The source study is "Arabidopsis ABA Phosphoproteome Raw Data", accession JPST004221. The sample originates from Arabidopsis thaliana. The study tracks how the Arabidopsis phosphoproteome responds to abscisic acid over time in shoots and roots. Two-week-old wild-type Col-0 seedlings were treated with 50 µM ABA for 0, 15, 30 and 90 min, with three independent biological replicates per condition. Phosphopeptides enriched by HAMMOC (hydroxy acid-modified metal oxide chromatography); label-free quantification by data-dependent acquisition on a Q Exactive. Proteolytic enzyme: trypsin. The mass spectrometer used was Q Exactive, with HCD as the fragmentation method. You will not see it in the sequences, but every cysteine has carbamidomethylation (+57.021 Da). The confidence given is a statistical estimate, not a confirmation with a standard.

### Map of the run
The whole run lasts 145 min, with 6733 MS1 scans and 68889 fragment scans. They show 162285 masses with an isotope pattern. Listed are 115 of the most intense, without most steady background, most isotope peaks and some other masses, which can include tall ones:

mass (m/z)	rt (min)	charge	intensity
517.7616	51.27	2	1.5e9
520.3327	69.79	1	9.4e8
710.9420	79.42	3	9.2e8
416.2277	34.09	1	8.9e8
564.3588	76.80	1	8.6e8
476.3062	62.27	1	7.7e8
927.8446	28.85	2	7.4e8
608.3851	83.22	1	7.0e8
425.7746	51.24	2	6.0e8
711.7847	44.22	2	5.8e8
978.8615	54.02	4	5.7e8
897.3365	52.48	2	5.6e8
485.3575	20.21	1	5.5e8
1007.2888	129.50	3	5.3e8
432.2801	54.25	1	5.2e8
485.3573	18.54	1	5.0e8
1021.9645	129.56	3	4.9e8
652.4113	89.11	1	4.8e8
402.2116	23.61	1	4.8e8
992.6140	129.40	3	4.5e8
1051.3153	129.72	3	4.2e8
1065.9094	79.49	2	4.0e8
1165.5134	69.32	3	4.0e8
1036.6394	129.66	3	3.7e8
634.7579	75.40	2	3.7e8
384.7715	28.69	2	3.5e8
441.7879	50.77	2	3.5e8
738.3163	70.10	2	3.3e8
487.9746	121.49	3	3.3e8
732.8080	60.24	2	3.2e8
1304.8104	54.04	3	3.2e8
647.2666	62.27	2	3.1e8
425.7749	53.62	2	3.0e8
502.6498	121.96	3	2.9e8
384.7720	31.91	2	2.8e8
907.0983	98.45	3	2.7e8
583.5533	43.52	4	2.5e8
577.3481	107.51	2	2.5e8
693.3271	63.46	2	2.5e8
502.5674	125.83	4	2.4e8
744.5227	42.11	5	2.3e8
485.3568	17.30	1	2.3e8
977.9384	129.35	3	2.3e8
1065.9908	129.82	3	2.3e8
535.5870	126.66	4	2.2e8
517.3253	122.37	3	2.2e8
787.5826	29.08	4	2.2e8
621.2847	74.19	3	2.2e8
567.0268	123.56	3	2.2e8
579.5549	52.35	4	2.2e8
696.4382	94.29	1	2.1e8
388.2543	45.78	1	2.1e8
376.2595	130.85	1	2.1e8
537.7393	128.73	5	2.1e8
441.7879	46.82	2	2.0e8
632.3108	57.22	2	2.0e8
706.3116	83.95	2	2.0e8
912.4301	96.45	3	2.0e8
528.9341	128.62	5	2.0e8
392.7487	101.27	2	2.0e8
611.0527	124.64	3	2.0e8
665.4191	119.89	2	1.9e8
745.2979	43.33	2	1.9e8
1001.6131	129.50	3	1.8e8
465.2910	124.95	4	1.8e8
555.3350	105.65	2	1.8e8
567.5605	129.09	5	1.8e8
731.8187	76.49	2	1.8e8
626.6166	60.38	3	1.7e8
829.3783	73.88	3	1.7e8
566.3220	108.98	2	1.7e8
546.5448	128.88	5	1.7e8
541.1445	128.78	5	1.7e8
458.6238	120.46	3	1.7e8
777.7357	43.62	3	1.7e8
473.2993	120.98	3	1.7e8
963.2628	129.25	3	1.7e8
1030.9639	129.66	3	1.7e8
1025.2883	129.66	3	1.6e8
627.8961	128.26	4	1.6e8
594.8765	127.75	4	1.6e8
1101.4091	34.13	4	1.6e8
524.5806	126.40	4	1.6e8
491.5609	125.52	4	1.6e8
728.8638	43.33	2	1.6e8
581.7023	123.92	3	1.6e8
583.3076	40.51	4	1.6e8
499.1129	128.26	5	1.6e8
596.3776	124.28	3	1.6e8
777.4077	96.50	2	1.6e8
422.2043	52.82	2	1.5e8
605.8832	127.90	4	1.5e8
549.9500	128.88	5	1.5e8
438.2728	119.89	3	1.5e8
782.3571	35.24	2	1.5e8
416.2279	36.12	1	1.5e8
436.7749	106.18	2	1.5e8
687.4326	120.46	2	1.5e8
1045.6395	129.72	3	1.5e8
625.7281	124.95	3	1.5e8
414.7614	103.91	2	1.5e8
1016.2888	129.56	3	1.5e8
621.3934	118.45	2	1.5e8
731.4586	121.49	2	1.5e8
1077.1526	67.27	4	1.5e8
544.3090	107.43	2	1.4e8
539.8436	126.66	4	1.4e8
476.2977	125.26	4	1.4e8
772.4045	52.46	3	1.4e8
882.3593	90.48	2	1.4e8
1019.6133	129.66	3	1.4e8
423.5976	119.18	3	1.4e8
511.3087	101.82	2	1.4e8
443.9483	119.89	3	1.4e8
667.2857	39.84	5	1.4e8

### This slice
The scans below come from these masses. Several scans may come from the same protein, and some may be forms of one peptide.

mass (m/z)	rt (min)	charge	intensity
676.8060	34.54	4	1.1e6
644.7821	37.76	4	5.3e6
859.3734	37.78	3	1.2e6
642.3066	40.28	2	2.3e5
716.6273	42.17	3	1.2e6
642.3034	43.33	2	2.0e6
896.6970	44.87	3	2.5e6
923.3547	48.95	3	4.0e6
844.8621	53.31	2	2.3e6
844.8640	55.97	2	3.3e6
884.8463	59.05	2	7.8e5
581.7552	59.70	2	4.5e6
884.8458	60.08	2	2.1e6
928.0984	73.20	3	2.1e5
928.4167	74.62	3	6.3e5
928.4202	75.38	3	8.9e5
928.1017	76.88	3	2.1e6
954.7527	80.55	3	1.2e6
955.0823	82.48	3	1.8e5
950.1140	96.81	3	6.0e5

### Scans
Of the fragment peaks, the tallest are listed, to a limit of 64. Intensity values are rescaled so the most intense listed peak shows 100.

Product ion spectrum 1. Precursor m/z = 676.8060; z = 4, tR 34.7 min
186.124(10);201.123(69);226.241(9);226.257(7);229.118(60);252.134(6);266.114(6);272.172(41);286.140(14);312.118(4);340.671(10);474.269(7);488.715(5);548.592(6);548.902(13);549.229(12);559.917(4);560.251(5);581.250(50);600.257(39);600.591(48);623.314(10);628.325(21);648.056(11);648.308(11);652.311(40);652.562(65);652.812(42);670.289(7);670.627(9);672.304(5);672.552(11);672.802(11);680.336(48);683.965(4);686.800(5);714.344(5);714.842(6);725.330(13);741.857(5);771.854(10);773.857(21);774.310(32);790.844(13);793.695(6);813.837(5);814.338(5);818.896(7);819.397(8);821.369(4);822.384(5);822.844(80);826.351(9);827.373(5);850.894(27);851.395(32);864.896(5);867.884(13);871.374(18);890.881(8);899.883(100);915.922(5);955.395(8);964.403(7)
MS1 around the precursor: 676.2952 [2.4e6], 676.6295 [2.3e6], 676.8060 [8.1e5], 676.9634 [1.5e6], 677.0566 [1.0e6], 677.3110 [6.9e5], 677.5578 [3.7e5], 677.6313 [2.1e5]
Candidate: KVSNKS[Phospho]HDWDASSSETGKPSFSSR
ID confidence: 30%
Next best: KVS[Phospho]NKSHDWDASSSETGKPSFSSR (prob. 25%); something else (prob. 45%)
Too few site-determining ions to place the modification firmly.
From: U-box domain-containing protein 4 (PUB4, O22193), if the peptide is right
Fragment annotation (top candidate): 652.562: prec-H3PO4++++ M+1; 680.336: y6; 652.812: prec-H3PO4++++ M+2; 652.311: prec-H3PO4++++; 672.802: prec-NH3++++ M+1; 672.552: prec-NH3++++; 771.854: y15++; 340.671: y6++; 826.351: y22+++; 714.842: y14++ M+1; 864.896: y16++; 714.344: y14++; 672.304: prec-H2O++++; 488.715: b8++

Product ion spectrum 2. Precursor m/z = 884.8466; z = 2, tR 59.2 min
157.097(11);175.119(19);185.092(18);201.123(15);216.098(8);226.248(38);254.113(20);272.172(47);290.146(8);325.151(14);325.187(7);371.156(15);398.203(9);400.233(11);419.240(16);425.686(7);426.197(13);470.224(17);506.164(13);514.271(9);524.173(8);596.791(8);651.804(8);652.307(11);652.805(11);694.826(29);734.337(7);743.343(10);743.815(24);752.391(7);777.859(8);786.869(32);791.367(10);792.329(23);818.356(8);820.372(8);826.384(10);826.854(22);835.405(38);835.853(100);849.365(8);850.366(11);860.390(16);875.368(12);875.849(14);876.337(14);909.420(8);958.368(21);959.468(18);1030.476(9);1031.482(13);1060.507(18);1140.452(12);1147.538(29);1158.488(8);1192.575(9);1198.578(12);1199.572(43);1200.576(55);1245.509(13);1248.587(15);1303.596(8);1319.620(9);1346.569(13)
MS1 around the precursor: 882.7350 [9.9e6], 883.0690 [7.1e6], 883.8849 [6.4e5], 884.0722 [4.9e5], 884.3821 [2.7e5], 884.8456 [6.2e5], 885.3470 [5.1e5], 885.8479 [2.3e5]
Candidate: SPS[Phospho]ATSTVS[Phospho]NEEFPR
ID confidence: 98%
From: U-box domain-containing protein 4 (PUB4, O22193)
Fragment annotation: 835.853: prec-H3PO4++; 272.172: y2; 1147.538: y10-H3PO4; 743.815: y13-H3PO4++; 792.329: y14-H3PO4++; 958.368: y7; 254.113: b3-H3PO4; 175.119: y1; 185.092: b2; 959.468: y8-H3PO4; 1060.507: y9-H3PO4; 419.240: y3; 860.390: y7-H3PO4; 201.123: internal TV; 1248.587: y11-H3PO4; 875.849: prec-H2O++; 325.151: b4-H3PO4; 876.337: prec-NH3++; 1245.509: y10; 506.164: b5-H2O; 1346.569: y11; 426.197: b5-H3PO4; 157.097: a2; 791.367: y6; 1319.620: y12-H3PO4; 524.173: b5; 1158.488: y9

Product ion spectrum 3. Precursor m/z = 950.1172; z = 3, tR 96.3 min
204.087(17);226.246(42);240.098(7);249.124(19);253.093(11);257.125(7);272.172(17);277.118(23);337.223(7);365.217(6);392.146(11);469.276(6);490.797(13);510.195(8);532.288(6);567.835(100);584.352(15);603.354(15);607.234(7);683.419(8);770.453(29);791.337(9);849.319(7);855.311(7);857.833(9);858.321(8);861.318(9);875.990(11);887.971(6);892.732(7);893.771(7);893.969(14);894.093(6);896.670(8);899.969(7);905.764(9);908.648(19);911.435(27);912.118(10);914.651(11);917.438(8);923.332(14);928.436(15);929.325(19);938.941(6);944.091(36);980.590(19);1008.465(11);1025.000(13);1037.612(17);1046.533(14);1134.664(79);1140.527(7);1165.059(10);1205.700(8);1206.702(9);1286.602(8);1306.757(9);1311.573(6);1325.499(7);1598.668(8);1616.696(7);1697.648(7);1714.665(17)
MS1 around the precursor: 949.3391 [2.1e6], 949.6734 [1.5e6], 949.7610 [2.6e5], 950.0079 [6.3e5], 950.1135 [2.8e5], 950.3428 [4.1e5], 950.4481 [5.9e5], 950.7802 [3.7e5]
Candidate: FEDQSETSSS[Phospho]HGGITAPGPISVAQLPR
ID confidence: 30%
Next best: FEDQSETSS[Phospho]SHGGITAPGPISVAQLPR (prob. 20%); FEDQSETS[Phospho]SSHGGITAPGPISVAQLPR (prob. 20%); FEDQSET[Phospho]SSSHGGITAPGPISVAQLPR (prob. 10%); something else (prob. 20%)
Too few site-determining ions to place the modification firmly.
From: Protein argonaute 4 (AGO4, Q9ZVD5)
Fragment annotation (top candidate): 567.835: y11++; 1134.664: y11; 770.453: y7; 277.118: b2; 249.124: a2; 980.590: y9; 272.172: y2; 1714.665: b16; 1037.612: y10; 603.354: y12++; 584.352: y5; 490.797: y9++; 392.146: b3; 1165.059: y23++; 1306.757: y13; 857.833: b16++; 1206.702: y12 M+1; 1286.602: y25++; 1205.700: y12; 683.419: y6; 849.319: b16-NH3++; 1616.696: b16-H3PO4; 1697.648: b16-NH3; 607.234: b5; 365.217: internal PGPI

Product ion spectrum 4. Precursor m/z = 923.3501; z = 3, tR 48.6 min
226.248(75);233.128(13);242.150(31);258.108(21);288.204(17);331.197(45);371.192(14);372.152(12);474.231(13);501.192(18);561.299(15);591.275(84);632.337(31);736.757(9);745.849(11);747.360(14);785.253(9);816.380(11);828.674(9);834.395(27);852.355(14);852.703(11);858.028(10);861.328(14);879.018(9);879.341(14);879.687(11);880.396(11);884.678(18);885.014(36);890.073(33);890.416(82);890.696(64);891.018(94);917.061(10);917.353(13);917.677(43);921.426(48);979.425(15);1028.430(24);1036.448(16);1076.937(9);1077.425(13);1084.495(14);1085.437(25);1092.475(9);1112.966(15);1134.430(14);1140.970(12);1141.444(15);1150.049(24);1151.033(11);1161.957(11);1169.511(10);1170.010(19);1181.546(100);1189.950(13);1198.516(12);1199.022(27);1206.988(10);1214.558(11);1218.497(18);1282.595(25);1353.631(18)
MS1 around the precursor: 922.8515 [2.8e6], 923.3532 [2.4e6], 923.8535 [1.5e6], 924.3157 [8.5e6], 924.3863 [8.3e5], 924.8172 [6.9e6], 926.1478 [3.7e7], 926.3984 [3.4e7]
Candidate: ADANENS[Phospho]EES[Phospho]AHATPYSSDASGEIR
ID confidence: 99%
From: U-box domain-containing protein 4 (PUB4, O22193)
Fragment annotation: 1181.546: y11; 591.275: y11++; 890.696: prec-H3PO4+++; 921.426: y9; 917.677: prec-NH3+++; 632.337: y6; 834.395: y8; 1085.437: y20-H3PO4++; 1282.595: y12; 1028.430: y19-H3PO4++; 258.108: b3; 1353.631: y13; 501.192: b5; 288.204: y2; 561.299: y5; 1084.495: y10; 1134.430: y20++; 747.360: y7; 861.328: y23+++; 1189.950: y21-H2O++; 917.353: prec-H2O+++; 372.152: b4; 816.380: y8-H2O; 745.849: y14++; 880.396: y17-H3PO4++; 1206.988: y22-H3PO4++; 785.253: b14-H2O++

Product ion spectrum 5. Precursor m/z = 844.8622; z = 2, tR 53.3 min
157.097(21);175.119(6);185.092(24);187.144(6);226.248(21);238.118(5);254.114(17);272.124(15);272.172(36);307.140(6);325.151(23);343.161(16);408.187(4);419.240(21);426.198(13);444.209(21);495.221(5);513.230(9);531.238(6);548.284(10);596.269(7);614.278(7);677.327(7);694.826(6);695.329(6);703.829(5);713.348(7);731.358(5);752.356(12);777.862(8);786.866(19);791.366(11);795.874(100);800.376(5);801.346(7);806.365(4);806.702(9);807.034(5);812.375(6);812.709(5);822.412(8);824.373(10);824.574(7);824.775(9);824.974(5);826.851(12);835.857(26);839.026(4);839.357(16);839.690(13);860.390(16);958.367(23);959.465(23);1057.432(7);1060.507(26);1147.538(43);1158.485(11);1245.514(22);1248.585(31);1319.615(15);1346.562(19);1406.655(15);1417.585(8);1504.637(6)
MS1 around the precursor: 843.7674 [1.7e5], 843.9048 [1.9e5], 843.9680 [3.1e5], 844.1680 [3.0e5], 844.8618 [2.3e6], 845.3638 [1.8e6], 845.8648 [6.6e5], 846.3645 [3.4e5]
Compared with scan 2, this peptide measures about 79.97 Da lighter. Recurring here: that scan's y1, y2, y3, y6, y7, y9, y10 and y11. Moved by the same mass: scan 2's b5 to 444.209.
Candidate: SPSATSTVS[Phospho]NEEFPR
ID confidence: 99%
From: U-box domain-containing protein 4 (PUB4, O22193)
Fragment annotation: 795.874: prec-H3PO4++; 1147.538: y10-H3PO4; 272.172: y2; 1248.585: y11-H3PO4; 1060.507: y9-H3PO4; 835.857: prec-H2O++; 185.092: b2; 959.465: y8-H3PO4; 325.151: b4-H2O; 958.367: y7; 1245.514: y10; 419.240: y3; 157.097: a2; 444.209: b5; 1346.562: y11; 254.114: b3-H2O; 343.161: b4; 860.390: y7-H3PO4; 272.124: b3; 1319.615: y12-H3PO4; 1406.655: y13-H3PO4; 426.198: b5-H2O; 752.356: y14-H3PO4++; 791.366: y6; 1158.485: y9; 548.284: y4; 513.230: b6-H2O; 614.278: b7-H2O; 713.348: b8-H2O; 677.327: y5; 801.346: y14++; 1057.432: y8; 175.119: y1; 1504.637: y13; 531.238: b6; 800.376: b9-H3PO4; 703.829: y13-H3PO4++; 731.358: b8

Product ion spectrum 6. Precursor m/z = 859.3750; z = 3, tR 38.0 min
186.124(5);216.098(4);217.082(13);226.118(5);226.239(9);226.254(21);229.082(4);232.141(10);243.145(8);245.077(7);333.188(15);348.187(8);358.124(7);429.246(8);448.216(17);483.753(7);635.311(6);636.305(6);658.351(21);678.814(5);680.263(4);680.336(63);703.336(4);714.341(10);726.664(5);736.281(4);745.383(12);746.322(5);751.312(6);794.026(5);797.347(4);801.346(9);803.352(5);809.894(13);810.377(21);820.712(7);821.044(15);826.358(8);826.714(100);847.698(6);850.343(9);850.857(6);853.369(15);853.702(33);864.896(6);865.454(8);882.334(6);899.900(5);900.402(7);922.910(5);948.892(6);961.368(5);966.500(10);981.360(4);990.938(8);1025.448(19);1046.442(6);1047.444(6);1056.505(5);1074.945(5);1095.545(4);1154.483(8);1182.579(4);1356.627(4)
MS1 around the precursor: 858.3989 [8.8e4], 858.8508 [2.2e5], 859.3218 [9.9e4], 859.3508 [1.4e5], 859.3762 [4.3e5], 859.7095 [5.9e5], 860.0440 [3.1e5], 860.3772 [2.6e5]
Candidate: VSNKS[Phospho]HDWDASSSETGKPSFSSR
ID confidence: 98%
From: U-box domain-containing protein 4 (PUB4, O22193)
Fragment annotation: 826.714: prec-H3PO4+++; 680.336: y6; 853.702: prec-NH3+++; 1025.448: y19-H3PO4++; 853.369: prec-H2O+++; 217.082: internal SE; 966.500: y9; 714.341: y14++; 990.938: y18++; 243.145: internal NK; 429.246: b4; 865.454: y8; 483.753: y9++; 900.402: b17-H3PO4++ M+1; 635.311: y12++; 948.892: b17++; 864.896: y16++; 186.124: internal GK; 899.900: b17-H3PO4++; 1095.545: y10; 1356.627: y13; 1182.579: y11

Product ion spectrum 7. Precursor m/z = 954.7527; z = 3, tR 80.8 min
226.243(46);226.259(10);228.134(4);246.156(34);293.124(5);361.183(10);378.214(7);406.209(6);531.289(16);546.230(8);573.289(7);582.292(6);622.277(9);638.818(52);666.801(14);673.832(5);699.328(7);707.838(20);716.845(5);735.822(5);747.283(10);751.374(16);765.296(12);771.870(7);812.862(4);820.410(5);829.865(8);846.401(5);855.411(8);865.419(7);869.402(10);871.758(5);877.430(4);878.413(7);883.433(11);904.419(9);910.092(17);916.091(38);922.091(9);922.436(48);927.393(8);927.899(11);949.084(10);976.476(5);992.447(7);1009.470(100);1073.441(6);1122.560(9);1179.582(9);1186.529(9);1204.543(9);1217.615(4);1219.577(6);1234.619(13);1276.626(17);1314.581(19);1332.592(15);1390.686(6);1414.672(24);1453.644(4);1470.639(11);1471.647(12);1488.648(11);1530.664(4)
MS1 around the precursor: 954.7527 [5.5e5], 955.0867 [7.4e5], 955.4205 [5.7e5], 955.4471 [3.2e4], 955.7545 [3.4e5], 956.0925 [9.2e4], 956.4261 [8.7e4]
Candidate: EGAS[Phospho]PSRPASALGASS[Phospho]PGISGNGYGLDAR
ID confidence: 90%
Next best: EGAS[Phospho]PSRPASALGAS[Phospho]SPGISGNGYGLDAR (prob. 5%)
Too few site-determining ions to place the modification firmly.
From: U-box domain-containing protein 4 (PUB4, O22193)
Fragment annotation (top candidate): 1009.470: y10; 638.818: y13++; 922.436: y9; 246.156: y2; 1314.581: b14-H2O; 1276.626: y13; 531.289: y5; 751.374: y7; 1332.592: b14; 666.801: b14++; 1234.619: b14-H3PO4; 765.296: b7; 927.899: b19++ M+1; 1488.648: b16-H3PO4; 747.283: b7-H2O; 361.183: y3; 949.084: prec-NH3+++; 904.419: y9-H2O; 1179.582: y12; 1186.529: b12-H2O; 1122.560: y11; 622.277: b13-H2O++; 922.091: prec-H3PO4+++; 1204.543: b12; 829.865: y17++; 927.393: b19++; 546.230: b11++; 878.413: b19-H3PO4++; 992.447: y10-NH3; 865.419: y8; 582.292: b13-H3PO4++; 1219.577: y25++; 1073.441: b11-H2O; 716.845: y15-H3PO4++; 1530.664: y15

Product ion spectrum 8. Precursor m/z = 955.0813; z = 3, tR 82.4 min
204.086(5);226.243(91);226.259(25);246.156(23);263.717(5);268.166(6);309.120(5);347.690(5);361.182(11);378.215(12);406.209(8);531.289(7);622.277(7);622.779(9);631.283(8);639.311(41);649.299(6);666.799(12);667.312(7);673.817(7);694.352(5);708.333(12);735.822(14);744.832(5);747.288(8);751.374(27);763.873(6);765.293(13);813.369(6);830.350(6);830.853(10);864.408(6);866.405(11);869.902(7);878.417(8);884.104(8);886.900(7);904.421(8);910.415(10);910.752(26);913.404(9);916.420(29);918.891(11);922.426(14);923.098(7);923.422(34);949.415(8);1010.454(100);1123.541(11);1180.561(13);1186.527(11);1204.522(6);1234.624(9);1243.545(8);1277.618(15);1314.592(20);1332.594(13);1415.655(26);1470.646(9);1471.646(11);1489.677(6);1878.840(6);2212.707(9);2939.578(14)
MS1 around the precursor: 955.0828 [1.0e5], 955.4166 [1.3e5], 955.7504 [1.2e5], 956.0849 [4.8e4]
Compared with scan 7, the neutral mass is about 0.99 Da heavier. The peaks in common include scan 7's b7, b14, b14++, y2, y3, y5 and y7. Shifted by that mass: scan 7's y8 to 866.405, y9 to 923.422, y10 to 1010.454, y11 to 1123.541, y12 to 1180.561.
Candidate: EGAS[Phospho]PSRPASALGAS[Phospho]SPGISGN[Deamidated]GYGLDAR
ID confidence: 90%
From: U-box domain-containing protein 4 (PUB4, O22193)
Fragment annotation: 1010.454: y10; 639.311: y13++; 923.422: y9; 751.374: y7; 246.156: y2; 1314.592: b14-H2O; 1277.618: y13; 1180.561: y12; 765.293: b7; 1332.594: b14; 666.799: b14++; 361.182: y3; 918.891: b19-NH3++; 866.405: y8; 1186.527: b12-H2O; 1123.541: y11; 830.853: y17++ M+1; 913.404: y19-H2O++; 1234.624: b14-H3PO4; 622.779: b13-H2O++ M+1; 631.283: b13++; 1243.545: b13-H2O; 949.415: prec-NH3+++; 747.288: b7-H2O; 622.277: b13-H2O++; 886.900: y18++; 667.312: b7-H3PO4; 673.817: y14-H2O++; 531.289: y5; 830.350: y17++; 268.166: internal PGI; 744.832: b16-H3PO4++; 694.352: y6

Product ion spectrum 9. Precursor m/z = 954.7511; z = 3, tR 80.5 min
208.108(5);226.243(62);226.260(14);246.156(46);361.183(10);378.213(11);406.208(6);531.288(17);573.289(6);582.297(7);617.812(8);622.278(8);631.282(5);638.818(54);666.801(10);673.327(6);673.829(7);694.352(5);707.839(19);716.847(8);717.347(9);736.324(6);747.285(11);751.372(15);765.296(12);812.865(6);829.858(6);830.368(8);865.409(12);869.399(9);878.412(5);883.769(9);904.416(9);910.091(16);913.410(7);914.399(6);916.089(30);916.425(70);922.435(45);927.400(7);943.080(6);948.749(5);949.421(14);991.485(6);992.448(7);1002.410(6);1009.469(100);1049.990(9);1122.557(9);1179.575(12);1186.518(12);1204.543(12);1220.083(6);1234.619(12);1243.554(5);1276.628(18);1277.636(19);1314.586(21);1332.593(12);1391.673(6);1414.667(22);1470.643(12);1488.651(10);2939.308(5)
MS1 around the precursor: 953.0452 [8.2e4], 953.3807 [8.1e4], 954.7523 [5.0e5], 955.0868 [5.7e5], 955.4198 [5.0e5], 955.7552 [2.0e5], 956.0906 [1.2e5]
The same precursor as scan 7 and at about the same time. Recurring here: scan 7's y8, y9, y10, y11, y12, y13, y13++ and y17++.
Candidate: EGAS[Phospho]PSRPASALGASS[Phospho]PGISGNGYGLDAR
ID confidence: 95%
From: U-box domain-containing protein 4 (PUB4, O22193)
Fragment annotation: 1009.469: y10; 638.818: y13++; 246.156: y2; 922.435: y9; 1314.586: b14-H2O; 1277.636: y13 M+1; 1276.628: y13; 531.288: y5; 751.372: y7; 765.296: b7; 1179.575: y12; 1186.518: b12-H2O; 1332.593: b14; 1234.619: b14-H3PO4; 865.409: y8; 1204.543: b12; 747.285: b7-H2O; 1488.651: b16-H3PO4; 666.801: b14++; 361.183: y3; 1122.557: y11; 717.347: y15-H3PO4++ M+1; 622.278: b13-H2O++; 617.812: b14-H3PO4++; 716.847: y15-H3PO4++; 913.410: y19-NH3++; 992.448: y10-NH3; 582.297: b13-H3PO4++; 927.400: b19++; 673.829: y14-H3PO4++ M+1; 673.327: y14-H3PO4++; 1002.410: b10-H2O; 829.858: y17++; 1243.554: b13-H2O; 694.352: y6; 631.282: b13++; 878.412: b19-H3PO4++; 948.749: prec-H2O+++

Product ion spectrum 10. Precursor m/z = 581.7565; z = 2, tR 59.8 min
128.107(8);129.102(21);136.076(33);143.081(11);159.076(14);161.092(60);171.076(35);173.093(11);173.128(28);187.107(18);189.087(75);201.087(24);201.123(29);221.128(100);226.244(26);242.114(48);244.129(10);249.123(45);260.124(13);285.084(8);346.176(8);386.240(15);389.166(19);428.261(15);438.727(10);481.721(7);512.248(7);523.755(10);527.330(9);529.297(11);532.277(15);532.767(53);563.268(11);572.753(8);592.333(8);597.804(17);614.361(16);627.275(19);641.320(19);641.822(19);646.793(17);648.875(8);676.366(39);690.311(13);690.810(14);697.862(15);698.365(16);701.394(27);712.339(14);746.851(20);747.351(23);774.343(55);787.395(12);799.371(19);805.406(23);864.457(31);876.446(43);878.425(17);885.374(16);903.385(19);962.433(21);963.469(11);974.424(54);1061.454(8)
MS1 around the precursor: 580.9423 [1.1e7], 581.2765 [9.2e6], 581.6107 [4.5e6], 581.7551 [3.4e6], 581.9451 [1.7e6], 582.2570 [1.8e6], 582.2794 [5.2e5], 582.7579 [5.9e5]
Candidate: TSAEFDKVS[Phospho]V
ID confidence: 99%
From: Protein NRT1/ PTR FAMILY 2.9 (NPF2.9, Q9M9V7)
Fragment annotation: 189.087: b2; 161.092: a2; 774.343: y6; 974.424: y8; 532.767: prec-H3PO4++; 242.114: b3-H2O; 876.446: y8-H3PO4; 676.366: y6-H3PO4; 171.076: b2-H2O; 201.087: internal AE; 805.406: y7-H3PO4; 389.166: b4; 627.275: y5; 903.385: y7; 187.107: y2-H3PO4; 878.425: b8; 885.374: y7-H2O; 159.076: internal SA; 260.124: b3; 963.469: y9-H3PO4; 529.297: y5-H3PO4; 173.093: internal AE-CO; 244.129: internal DK; 438.727: y8-H3PO4++; 285.084: y2; 572.753: prec-H2O++; 1061.454: y9; 512.248: y4

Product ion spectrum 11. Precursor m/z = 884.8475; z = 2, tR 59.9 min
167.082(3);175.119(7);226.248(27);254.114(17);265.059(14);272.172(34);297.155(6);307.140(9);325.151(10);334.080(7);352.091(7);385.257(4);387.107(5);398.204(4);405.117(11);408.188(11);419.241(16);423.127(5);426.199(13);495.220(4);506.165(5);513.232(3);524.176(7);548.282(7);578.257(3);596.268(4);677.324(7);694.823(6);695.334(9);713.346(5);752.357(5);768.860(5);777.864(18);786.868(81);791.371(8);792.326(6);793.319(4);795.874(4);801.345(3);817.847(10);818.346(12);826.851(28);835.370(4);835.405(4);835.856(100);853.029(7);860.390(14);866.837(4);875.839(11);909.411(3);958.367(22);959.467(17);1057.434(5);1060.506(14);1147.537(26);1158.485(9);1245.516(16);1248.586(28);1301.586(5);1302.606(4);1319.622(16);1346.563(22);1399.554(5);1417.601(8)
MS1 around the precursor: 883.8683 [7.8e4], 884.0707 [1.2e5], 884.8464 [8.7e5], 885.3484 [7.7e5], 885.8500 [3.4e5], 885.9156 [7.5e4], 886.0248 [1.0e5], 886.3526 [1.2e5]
Same precursor as scan 2. A modification may sit on another residue here, which would move the fragments between the two sites. Recurring here: scan 2's y1, y2, y3, y6, y7, y9, y10 and y11.
Candidate: S[Phospho]PSATSTVS[Phospho]NEEFPR
ID confidence: 99%
From: U-box domain-containing protein 4 (PUB4, O22193)
Fragment annotation: 835.856: prec-H3PO4++; 272.172: y2; 1248.586: y11-H3PO4; 1147.537: y10-H3PO4; 958.367: y7; 1346.563: y11; 959.467: y8-H3PO4; 254.114: b3-H3PO4; 1245.516: y10; 419.241: y3; 1319.622: y12-H3PO4; 860.390: y7-H3PO4; 265.059: b2; 1060.506: y9-H3PO4; 426.199: b5-H3PO4; 405.117: b4-H2O; 875.839: prec-H2O++; 325.151: b4-H3PO4; 1158.485: y9; 1417.601: y12; 791.371: y6; 334.080: b3-H2O; 352.091: b3; 677.324: y5; 175.119: y1; 524.176: b5; 548.282: y4; 423.127: b4; 506.165: b5-H2O; 713.346: b8-H3PO4; 1057.434: y8; 752.357: y14-H3PO4++; 1399.554: b13-H3PO4; 793.319: b8-H2O; 513.232: b6-H3PO4; 167.082: b2-H3PO4; 801.345: y14++

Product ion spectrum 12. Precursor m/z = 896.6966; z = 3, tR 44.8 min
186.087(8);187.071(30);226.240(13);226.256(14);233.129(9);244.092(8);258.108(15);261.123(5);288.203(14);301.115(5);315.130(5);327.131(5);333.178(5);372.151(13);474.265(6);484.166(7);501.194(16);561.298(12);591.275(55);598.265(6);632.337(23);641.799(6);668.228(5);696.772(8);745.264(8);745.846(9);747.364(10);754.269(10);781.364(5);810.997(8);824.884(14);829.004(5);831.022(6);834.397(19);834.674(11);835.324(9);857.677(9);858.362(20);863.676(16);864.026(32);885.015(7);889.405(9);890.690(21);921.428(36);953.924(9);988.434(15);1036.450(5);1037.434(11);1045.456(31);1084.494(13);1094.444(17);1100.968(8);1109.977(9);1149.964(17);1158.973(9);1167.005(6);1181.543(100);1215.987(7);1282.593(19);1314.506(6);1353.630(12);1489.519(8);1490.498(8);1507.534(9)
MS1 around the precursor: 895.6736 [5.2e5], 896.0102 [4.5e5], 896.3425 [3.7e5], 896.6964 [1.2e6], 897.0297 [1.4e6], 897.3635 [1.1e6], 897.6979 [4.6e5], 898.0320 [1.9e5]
Relative to scan 4, this peptide measures about 79.96 Da lighter. Shared peaks include scan 4's y8, y9, y10, y11, y11++, y12, y13 and y14++. Shifted by that mass, divided by the ion's charge: that scan's y20++ to 1094.444, y23+++ to 834.674.
Candidate: ADANENS[Phospho]EESAHATPYSSDASGEIR
ID confidence: 99%
From: U-box domain-containing protein 4 (PUB4, O22193)
Fragment annotation: 1181.543: y11; 591.275: y11++; 921.428: y9; 1045.456: y20-H3PO4++; 187.071: b2; 632.337: y6; 890.690: prec-H2O+++; 834.397: y8; 1282.593: y12; 1149.964: y21-H2O++; 1094.444: y20++; 501.194: b5; 988.434: y19-H3PO4++; 258.108: b3; 824.884: y16++; 288.203: y2; 1084.494: y10; 372.151: b4; 561.298: y5; 1353.630: y13; 834.674: y23+++; 754.269: b14++; 747.364: y7; 1109.977: y21-H3PO4++; 1158.973: y21++; 953.924: y18++; 745.846: y14++; 233.129: internal PY-CO; 889.405: y17++; 1507.534: b14; 244.092: internal NE; 1490.498: b14-NH3; 186.087: internal AN; 810.997: y22+++; 745.264: b14-H2O++; 1489.519: b14-H2O; 484.166: b5-NH3; 1215.987: y22++; 1167.005: y22-H3PO4++; 474.265: y4; 641.799: y12++; 261.123: internal PY; 301.115: internal DAN; 781.364: y15++; 668.228: b12++; 315.130: internal ANE

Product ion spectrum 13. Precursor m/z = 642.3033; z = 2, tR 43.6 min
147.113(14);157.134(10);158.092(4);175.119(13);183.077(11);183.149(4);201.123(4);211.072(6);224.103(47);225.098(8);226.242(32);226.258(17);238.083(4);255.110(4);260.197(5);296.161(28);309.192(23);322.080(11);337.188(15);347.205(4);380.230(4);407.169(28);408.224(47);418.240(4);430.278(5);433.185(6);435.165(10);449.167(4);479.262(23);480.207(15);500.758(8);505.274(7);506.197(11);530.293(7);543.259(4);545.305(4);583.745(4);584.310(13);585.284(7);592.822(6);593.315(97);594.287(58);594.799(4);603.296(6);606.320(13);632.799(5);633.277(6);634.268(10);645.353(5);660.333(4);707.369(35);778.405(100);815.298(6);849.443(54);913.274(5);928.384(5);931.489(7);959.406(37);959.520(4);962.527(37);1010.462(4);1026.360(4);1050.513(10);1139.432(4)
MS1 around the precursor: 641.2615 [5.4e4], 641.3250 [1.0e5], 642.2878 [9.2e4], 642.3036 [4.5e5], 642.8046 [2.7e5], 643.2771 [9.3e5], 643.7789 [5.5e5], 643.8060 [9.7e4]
Candidate: S[Phospho]GPLAATTSAATR
ID confidence: 99%
From: U-box domain-containing protein 4 (PUB4, O22193)
Fragment annotation: 778.405: y8; 593.315: prec-H3PO4++; 849.443: y9; 224.103: b3-H3PO4; 408.224: b5-H3PO4; 962.527: y10; 707.369: y7; 407.169: a4; 479.262: b6-H3PO4; 337.188: b4-H3PO4; 175.119: y1; 606.320: y6; 506.197: b5; 322.080: b3; 435.165: b4; 505.274: y5; 530.293: y11++; 347.205: y3; 158.092: y1-NH3; 418.240: y4

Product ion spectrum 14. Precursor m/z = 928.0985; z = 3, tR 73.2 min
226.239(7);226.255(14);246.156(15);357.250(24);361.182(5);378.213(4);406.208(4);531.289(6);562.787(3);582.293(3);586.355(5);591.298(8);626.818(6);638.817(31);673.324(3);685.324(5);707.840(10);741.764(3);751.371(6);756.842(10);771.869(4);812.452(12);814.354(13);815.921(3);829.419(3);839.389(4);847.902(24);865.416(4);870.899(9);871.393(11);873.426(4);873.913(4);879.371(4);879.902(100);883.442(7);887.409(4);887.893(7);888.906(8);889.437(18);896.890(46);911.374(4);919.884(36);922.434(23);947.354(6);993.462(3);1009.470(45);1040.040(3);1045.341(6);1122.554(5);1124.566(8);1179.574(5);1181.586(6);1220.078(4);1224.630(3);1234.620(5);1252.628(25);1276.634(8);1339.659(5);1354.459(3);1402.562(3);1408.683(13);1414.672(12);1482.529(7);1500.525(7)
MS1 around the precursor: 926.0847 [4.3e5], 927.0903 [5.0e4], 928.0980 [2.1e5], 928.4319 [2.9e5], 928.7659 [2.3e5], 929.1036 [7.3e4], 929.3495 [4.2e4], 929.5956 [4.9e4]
Against scan 9, the neutral mass is about 79.96 Da lighter. Recurring here: scan 9's y7, y8, y9, y10, y11, y12, y13 and y13++. Shifted by that mass, divided by the ion's charge: that scan's b7 to 685.324, b12 to 1124.566, b13++ to 591.298, b14 to 1252.628, b14++ to 626.818.
Candidate: EGASPSRPASALGASS[Phospho]PGISGNGYGLDAR
ID confidence: 98%
From: U-box domain-containing protein 4 (PUB4, O22193)
Fragment annotation: 1009.470: y10; 638.817: y13++; 1252.628: b14; 922.434: y9; 246.156: y2; 1408.683: b16-H3PO4; 1276.634: y13; 591.298: b13++; 1124.566: b12; 531.289: y5; 626.818: b14++; 1181.586: b13; 751.371: y7; 1179.574: y12; 1122.554: y11; 1234.620: b14-H2O; 361.182: y3; 1339.659: b15; 685.324: b7; 887.409: b19++; 865.416: y8; 1220.078: b27-H3PO4++; 582.293: b13-H2O++; 673.324: y14-H3PO4++; 562.787: b12++; 1224.630: a14

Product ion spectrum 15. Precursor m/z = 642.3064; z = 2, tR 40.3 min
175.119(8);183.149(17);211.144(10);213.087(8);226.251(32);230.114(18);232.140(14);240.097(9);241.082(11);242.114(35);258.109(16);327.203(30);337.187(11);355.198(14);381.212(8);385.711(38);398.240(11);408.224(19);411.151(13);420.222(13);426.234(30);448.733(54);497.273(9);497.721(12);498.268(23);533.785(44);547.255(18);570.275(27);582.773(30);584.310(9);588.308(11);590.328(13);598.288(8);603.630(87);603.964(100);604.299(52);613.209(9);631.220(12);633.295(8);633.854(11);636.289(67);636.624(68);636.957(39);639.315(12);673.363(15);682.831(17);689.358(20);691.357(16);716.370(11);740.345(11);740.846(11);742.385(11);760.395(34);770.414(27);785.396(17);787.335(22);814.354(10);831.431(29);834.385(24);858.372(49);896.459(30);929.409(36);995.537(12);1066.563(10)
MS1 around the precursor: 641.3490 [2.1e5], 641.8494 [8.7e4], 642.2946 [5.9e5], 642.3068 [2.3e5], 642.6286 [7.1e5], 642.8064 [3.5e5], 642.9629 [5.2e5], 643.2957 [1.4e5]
Candidate: SGPLAATTS[Phospho]AATR
ID confidence: 50%
Next best: SGPLAATT[Phospho]SAATR (prob. 30%); SGPLAATTSAAT[Phospho]R (prob. 10%); SGPLAAT[Phospho]TSAATR (prob. 5%)
Too few site-determining ions to place the modification firmly.
From: U-box domain-containing protein 4 (PUB4, O22193)
Fragment annotation (top candidate): 858.372: y8; 929.409: y9; 242.114: b3; 760.395: y8-H3PO4; 426.234: b5; 327.203: a4; 831.431: y9-H3PO4; 570.275: y11++; 787.335: y7; 689.358: y7-H3PO4; 408.224: b5-H2O; 355.198: b4; 588.308: y6-H3PO4; 337.187: b4-H2O; 398.240: a5; 497.273: b6; 175.119: y1; 633.295: prec-H2O++

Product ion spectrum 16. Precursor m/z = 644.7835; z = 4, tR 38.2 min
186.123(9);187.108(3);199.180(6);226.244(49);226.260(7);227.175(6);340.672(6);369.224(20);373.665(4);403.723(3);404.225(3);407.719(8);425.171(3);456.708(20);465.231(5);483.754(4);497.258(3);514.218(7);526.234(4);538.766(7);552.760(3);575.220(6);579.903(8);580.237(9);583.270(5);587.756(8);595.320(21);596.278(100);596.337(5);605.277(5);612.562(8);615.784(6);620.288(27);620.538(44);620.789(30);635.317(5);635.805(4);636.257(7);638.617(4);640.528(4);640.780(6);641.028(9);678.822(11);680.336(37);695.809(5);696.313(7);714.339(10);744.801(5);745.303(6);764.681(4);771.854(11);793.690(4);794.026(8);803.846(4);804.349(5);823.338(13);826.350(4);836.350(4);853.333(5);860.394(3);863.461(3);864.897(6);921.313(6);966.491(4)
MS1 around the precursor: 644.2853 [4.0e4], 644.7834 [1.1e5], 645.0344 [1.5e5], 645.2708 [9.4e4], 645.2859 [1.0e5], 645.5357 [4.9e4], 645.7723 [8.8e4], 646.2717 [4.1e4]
Same neutral mass as scan 6, in a different charge state and at about the same time. Shared peaks include that scan's y6, y9, y9++, y14++ and y16++.
Candidate: VSNKS[Phospho]HDWDASSSETGKPSFSSR
ID confidence: 75%
Next best: VS[Phospho]NKSHDWDASSSETGKPSFSSR (prob. 15%)
Too few site-determining ions to place the modification firmly.
From: U-box domain-containing protein 4 (PUB4, O22193)
Fragment annotation (top candidate): 620.538: prec-H3PO4++++ M+1; 680.336: y6; 620.789: prec-H3PO4++++ M+2; 620.288: prec-H3PO4++++; 678.822: y13++; 771.854: y15++; 714.339: y14++; 641.028: prec-NH3++++ M+2; 575.220: b9++; 340.672: y6++; 864.897: y16++; 640.780: prec-NH3++++ M+1; 526.234: b9-H3PO4++; 826.350: y22+++; 483.754: y9++; 640.528: prec-NH3++++; 966.491: y9; 187.108: b2

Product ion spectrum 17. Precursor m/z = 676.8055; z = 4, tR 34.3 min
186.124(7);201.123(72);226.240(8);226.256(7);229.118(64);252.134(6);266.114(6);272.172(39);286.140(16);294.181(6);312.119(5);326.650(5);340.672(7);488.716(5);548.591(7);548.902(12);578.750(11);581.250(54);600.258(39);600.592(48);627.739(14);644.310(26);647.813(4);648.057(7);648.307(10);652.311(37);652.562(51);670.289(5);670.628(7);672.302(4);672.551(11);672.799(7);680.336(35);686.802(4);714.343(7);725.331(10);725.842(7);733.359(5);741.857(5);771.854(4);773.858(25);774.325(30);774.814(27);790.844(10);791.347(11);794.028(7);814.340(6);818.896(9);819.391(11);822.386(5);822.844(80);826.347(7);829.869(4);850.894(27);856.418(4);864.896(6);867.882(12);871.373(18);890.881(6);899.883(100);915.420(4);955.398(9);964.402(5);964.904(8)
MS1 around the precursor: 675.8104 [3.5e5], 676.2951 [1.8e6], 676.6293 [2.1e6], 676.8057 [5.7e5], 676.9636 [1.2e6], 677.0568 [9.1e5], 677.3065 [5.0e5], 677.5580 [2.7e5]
Candidate: KVSNKS[Phospho]HDWDASSSETGKPSFSSR
ID confidence: 30%
Next best: KVS[Phospho]NKSHDWDASSSETGKPSFSSR (prob. 25%); something else (prob. 45%)
Too few site-determining ions to place the modification firmly.
From: U-box domain-containing protein 4 (PUB4, O22193), if the peptide is right
Fragment annotation (top candidate): 652.562: prec-H3PO4++++ M+1; 652.311: prec-H3PO4++++; 680.336: y6; 672.551: prec-NH3++++; 340.672: y6++; 826.347: y22+++; 714.343: y14++; 672.799: prec-NH3++++ M+1; 864.896: y16++; 488.716: b8++; 672.302: prec-H2O++++; 771.854: y15++

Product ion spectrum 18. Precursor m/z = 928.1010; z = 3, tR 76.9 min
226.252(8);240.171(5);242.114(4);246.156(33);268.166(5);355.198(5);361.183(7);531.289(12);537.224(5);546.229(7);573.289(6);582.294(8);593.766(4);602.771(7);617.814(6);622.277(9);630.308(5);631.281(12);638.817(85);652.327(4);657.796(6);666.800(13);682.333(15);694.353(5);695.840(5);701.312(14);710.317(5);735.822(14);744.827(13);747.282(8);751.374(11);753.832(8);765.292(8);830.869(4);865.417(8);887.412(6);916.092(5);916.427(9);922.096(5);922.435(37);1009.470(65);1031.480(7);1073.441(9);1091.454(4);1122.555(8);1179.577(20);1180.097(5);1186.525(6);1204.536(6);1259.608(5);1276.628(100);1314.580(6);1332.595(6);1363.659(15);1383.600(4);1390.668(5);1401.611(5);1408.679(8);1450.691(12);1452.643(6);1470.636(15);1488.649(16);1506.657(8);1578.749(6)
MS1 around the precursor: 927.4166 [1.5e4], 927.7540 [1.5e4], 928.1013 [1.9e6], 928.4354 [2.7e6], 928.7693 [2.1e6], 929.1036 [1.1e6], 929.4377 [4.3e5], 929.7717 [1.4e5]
Same precursor as scan 14, but 4 min later. A modification may sit on another residue here, which would move the fragments between the two sites. Recurring here: scan 14's y7, y8, y9, y10, y11, y12, y13 and y13++.
Candidate: EGAS[Phospho]PSRPASALGASSPGISGNGYGLDAR
ID confidence: 95%
From: U-box domain-containing protein 4 (PUB4, O22193)
Fragment annotation: 1276.628: y13; 638.817: y13++; 1009.470: y10; 922.435: y9; 246.156: y2; 1179.577: y12; 1488.649: b16-H2O; 1363.659: y14; 682.333: y14++; 701.312: b15-H2O++; 666.800: b14++; 744.827: b16-H2O++; 631.281: b13++; 1450.691: y15; 531.289: y5; 751.374: y7; 1073.441: b11-H2O; 622.277: b13-H2O++; 747.282: b7-H2O; 1408.679: b16-H3PO4; 1506.657: b16; 765.292: b7; 1122.555: y11; 865.417: y8; 582.294: b13-H3PO4++; 753.832: b16++; 602.771: b12++; 546.229: b11++; 361.183: y3; 1186.525: b12-H2O; 1578.749: y17; 1314.580: b14-H2O; 887.412: b19++; 1204.536: b12; 657.796: b14-H2O++; 1332.595: b14; 617.814: b14-H3PO4++; 710.317: b15++; 355.198: internal SPGI; 1401.611: b15-H2O; 630.308: y13-NH3++; 1259.608: y13-NH3; 268.166: internal PGI; 922.096: prec-H2O+++; 694.353: y6; 537.224: b11-H2O++; 830.869: b18++; 1091.454: b11; 593.766: b12-H2O++; 242.114: internal SPG

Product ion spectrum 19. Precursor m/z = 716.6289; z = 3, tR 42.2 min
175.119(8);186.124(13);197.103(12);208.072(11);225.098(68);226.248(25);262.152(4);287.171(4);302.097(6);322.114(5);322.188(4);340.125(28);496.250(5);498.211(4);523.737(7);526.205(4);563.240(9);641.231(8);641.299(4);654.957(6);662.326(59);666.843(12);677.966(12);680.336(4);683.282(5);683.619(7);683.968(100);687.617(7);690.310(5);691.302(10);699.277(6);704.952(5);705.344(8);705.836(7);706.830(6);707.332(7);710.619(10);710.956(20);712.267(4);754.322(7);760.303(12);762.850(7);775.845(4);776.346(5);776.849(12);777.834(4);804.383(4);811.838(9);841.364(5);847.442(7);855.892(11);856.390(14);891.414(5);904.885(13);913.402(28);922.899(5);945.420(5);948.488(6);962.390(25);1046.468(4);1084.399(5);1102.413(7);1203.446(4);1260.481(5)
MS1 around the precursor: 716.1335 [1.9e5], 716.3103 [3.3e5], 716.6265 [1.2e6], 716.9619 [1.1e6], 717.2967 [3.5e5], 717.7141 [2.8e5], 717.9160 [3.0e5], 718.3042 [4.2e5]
Candidate: SHDWDASSSETGKPS[Phospho]FSSR
ID confidence: 95%
From: U-box domain-containing protein 4 (PUB4, O22193)
Fragment annotation: 683.968: prec-H3PO4+++; 225.098: b2; 662.326: y6-H3PO4; 913.402: y17-H3PO4++; 340.125: b3; 962.390: y17++; 710.956: prec-NH3+++; 856.390: y16-H3PO4++ M+1; 186.124: internal GK; 904.885: y16++; 760.303: y6; 197.103: a2; 855.892: y16-H3PO4++; 710.619: prec-H2O+++; 811.838: y15++; 641.231: b5; 175.119: y1; 754.322: y14++; 847.442: y8-H3PO4; 687.617: y18+++; 762.850: y15-H3PO4++; 523.737: y9++; 1102.413: b10; 948.488: y9-H3PO4; 1084.399: b10-H2O; 496.250: y4; 1260.481: b12; 945.420: y8; 322.114: b3-H2O; 777.834: b15-H3PO4++; 712.267: b6; 498.211: a4; 526.205: b4; 1203.446: b11; 262.152: y2; 287.171: internal TGK; 1046.468: y9

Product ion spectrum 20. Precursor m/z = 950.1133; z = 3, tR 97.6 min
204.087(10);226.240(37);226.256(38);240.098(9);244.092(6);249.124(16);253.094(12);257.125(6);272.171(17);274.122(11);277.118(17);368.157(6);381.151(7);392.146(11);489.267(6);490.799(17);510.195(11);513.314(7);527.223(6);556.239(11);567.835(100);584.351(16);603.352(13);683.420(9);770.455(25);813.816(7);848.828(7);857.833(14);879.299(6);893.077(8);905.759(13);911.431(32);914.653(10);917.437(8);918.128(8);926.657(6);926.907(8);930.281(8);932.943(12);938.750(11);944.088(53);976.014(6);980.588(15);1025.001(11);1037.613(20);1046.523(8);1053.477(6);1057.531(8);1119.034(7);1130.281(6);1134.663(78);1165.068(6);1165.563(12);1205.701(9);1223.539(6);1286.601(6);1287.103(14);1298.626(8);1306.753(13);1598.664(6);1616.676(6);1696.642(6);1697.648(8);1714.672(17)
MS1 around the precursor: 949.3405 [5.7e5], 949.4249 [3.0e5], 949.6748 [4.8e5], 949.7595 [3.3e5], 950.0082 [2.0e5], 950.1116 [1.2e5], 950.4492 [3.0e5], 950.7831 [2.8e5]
Candidate: FEDQS[Phospho]ETSSSHGGITAPGPISVAQLPR
ID confidence: 25%
Next best: FEDQSETSSS[Phospho]HGGITAPGPISVAQLPR (prob. 25%); FEDQSETSS[Phospho]SHGGITAPGPISVAQLPR (prob. 20%); FEDQSETS[Phospho]SSHGGITAPGPISVAQLPR (prob. 20%)
Too few site-determining ions to place the modification firmly.
From: Protein argonaute 4 (AGO4, Q9ZVD5)
Fragment annotation (top candidate): 567.835: y11++; 1134.663: y11; 770.455: y7; 1037.613: y10; 1714.672: b16; 272.171: y2; 277.118: b2; 490.799: y9++; 249.124: a2; 584.351: y5; 980.588: y9; 1287.103: y25++ M+1; 857.833: b16++; 1306.753: y13; 603.352: y12++; 1165.563: y23++ M+1; 392.146: b3; 1205.701: y12; 683.420: y6; 1697.648: b16-H2O M+1; 513.314: y4; 848.828: b16-H2O++; 1616.676: b16-H3PO4; 244.092: internal DQ; 1223.539: b24-H2O++; 1696.642: b16-H2O; 1286.601: y25++; 1165.068: y23++

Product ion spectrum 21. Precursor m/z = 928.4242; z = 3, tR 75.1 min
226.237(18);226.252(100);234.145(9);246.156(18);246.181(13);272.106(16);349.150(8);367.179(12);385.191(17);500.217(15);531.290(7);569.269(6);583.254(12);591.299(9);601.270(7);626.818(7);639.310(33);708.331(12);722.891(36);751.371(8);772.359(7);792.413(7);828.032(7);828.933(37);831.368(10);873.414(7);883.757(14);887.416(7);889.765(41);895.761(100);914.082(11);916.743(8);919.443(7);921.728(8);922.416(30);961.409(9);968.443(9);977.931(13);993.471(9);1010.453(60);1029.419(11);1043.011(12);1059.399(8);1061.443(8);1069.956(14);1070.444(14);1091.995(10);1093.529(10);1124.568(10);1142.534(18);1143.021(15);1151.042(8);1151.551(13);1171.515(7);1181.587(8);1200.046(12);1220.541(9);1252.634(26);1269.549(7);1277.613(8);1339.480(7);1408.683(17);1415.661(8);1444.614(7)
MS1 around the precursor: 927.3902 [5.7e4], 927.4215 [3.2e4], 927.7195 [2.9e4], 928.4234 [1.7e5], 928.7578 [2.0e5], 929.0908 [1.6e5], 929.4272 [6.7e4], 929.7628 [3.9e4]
Relative to scan 8, the neutral mass is about 79.97 Da lighter. Recurring here: scan 8's y2, y5, y7, y10, y13 and y13++. Moved by the same mass, divided by the ion's charge: scan 8's b13++ to 591.299, b14 to 1252.634, b14++ to 626.818.
Candidate: EGASPSRPASALGAS[Phospho]SPGISGN[Deamidated]GYGLDAR
ID confidence: 75%
Next best: something else (prob. 25%)
From: U-box domain-containing protein 4 (PUB4, O22193), if the peptide is right
Fragment annotation: 895.761: prec-H3PO4+++; 1010.453: y10; 639.310: y13++; 922.416: y19++; 1252.634: b14; 246.156: y2; 1408.683: b16-H3PO4; 1124.568: b12; 591.299: b13++; 993.471: b11-H2O; 1181.587: b13; 751.371: y7; 1277.613: y13; 531.290: y5; 1269.549: b27++; 887.416: b19++; 626.818: b14++

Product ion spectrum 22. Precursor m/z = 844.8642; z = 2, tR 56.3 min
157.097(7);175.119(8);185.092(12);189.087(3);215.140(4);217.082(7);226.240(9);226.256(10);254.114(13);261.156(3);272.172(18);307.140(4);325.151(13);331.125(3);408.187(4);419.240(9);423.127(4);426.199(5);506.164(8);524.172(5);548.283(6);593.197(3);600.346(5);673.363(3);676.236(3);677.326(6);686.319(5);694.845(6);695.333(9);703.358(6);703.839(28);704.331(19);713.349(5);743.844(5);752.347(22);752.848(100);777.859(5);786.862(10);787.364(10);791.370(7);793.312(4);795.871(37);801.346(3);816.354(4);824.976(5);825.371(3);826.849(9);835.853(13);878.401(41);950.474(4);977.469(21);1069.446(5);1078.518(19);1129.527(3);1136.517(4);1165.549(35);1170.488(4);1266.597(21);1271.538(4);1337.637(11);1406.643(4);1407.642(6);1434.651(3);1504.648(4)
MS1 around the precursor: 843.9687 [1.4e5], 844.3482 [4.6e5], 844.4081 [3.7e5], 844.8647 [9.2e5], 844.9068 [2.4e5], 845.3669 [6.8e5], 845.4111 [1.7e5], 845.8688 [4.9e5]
The same precursor as scan 5, but 3 min later. A modification may sit on another residue here, which would move the fragments between the two sites. Shared peaks include scan 5's b2, y1, y2, y3, y4, y5, y6 and y14++.
Candidate: SPS[Phospho]ATSTVSNEEFPR
ID confidence: 99%
From: U-box domain-containing protein 4 (PUB4, O22193)
Fragment annotation: 878.401: y7; 795.871: prec-H3PO4++; 1165.549: y10; 977.469: y8; 1266.597: y11; 1078.518: y9; 272.172: y2; 835.853: prec-H2O++; 325.151: b4-H3PO4; 254.114: b3-H3PO4; 185.092: b2; 1337.637: y12; 419.240: y3; 506.164: b5-H2O; 175.119: y1; 791.370: y6; 157.097: a2; 1407.642: y13-H3PO4 M+1; 548.283: y4; 677.326: y5; 426.199: b5-H3PO4; 713.349: b8-H3PO4; 524.172: b5; 423.127: b4; 793.312: b8-H2O; 1406.643: y13-H3PO4; 593.197: b6-H2O; 189.087: internal TS; 331.125: internal SNE; 801.346: y14++

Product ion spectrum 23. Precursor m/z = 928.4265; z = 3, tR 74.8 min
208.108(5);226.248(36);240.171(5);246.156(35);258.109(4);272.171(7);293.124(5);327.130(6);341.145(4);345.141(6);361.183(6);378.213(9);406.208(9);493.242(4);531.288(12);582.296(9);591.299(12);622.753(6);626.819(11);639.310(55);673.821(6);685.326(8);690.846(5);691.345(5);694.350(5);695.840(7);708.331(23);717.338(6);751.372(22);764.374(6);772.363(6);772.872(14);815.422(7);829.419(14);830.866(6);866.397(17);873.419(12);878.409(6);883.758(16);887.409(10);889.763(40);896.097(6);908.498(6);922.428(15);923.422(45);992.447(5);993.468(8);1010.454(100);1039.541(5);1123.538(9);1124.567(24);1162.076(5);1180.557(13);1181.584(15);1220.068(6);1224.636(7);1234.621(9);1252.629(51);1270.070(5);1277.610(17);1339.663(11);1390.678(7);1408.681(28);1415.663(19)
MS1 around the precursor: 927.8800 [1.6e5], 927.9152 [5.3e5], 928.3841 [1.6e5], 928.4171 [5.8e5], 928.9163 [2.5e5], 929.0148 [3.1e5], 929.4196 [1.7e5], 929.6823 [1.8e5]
Relative to scan 8, the neutral mass is about 79.96 Da lighter. Recurring here: that scan's y7, y8, y9, y10, y11, y12, y13 and y13++. Shifted by that mass, divided by the ion's charge: that scan's b7 to 685.326, b13++ to 591.299, b14 to 1252.629, b14++ to 626.819.
Candidate: EGASPSRPASALGASS[Phospho]PGISGN[Deamidated]GYGLDAR
ID confidence: 90%
From: U-box domain-containing protein 4 (PUB4, O22193)
Fragment annotation: 1010.454: y10; 639.310: y13++; 1252.629: b14; 923.422: y9; 246.156: y2; 1408.681: b16-H3PO4; 1124.567: b12; 751.372: y7; 866.397: y8; 1277.610: y13; 1181.584: b13; 1180.557: y12; 591.299: b13++; 873.419: y19-H3PO4++; 531.288: y5; 1339.663: b15; 626.819: b14++; 887.409: b19++; 582.296: b13-H2O++; 1234.621: b14-H2O; 1123.538: y11; 685.326: b7; 993.468: b11-H2O; 1224.636: a14; 830.866: b18++; 717.338: y15-H3PO4++; 673.821: y14-H3PO4++; 327.130: b4-H2O; 764.374: b8-H2O; 361.183: y3; 878.409: b19-H2O++; 345.141: b4; 1220.068: y25++; 992.447: y10-H2O; 694.350: y6; 258.109: b3

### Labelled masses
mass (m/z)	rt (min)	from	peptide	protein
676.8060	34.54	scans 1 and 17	KVSNKS[Phospho]HDWDASSSETGKPSFSSR (only a guess)	PUB4, if the peptide is right
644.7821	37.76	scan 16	VSNKS[Phospho]HDWDASSSETGKPSFSSR (site uncertain)	PUB4
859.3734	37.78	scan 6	VSNKS[Phospho]HDWDASSSETGKPSFSSR	PUB4
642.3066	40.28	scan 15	SGPLAATTS[Phospho]AATR (site uncertain)	PUB4
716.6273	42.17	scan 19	SHDWDASSSETGKPS[Phospho]FSSR	PUB4
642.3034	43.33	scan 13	S[Phospho]GPLAATTSAATR	PUB4
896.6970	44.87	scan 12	ADANENS[Phospho]EESAHATPYSSDASGEIR	PUB4
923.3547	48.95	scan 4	ADANENS[Phospho]EES[Phospho]AHATPYSSDASGEIR	PUB4
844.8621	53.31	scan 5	SPSATSTVS[Phospho]NEEFPR	PUB4
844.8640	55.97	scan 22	SPS[Phospho]ATSTVSNEEFPR	PUB4
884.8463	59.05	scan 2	SPS[Phospho]ATSTVS[Phospho]NEEFPR	PUB4
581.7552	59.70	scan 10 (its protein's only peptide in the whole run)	TSAEFDKVS[Phospho]V	NPF2.9 (rests on one peptide)
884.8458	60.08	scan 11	S[Phospho]PSATSTVS[Phospho]NEEFPR	PUB4
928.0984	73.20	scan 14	EGASPSRPASALGASS[Phospho]PGISGNGYGLDAR	PUB4
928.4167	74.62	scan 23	EGASPSRPASALGASS[Phospho]PGISGN[Deamidated]GYGLDAR	PUB4
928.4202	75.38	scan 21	EGASPSRPASALGAS[Phospho]SPGISGN[Deamidated]GYGLDAR (uncertain)	PUB4, if the peptide is right
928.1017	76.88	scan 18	EGAS[Phospho]PSRPASALGASSPGISGNGYGLDAR	PUB4
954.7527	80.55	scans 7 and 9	EGAS[Phospho]PSRPASALGASS[Phospho]PGISGNGYGLDAR	PUB4
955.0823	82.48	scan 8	EGAS[Phospho]PSRPASALGAS[Phospho]SPGISGN[Deamidated]GYGLDAR	PUB4
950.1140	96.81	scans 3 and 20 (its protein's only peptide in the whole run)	FEDQSETSSS[Phospho]HGGITAPGPISVAQLPR (site uncertain)	AGO4 (rests on one peptide)

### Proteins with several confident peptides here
- Scans 2, 4, 5, 6, 7, 8, 9, 11, 12, 13, 14, 15, 16, 18, 19, 22 and 23: 6 peptides of U-box domain-containing protein 4 (PUB4, O22193). These scans cover residues 338-360, 365-393 and 441-493 of its 826 residues. Scans 1, 17 and 21 may belong here too.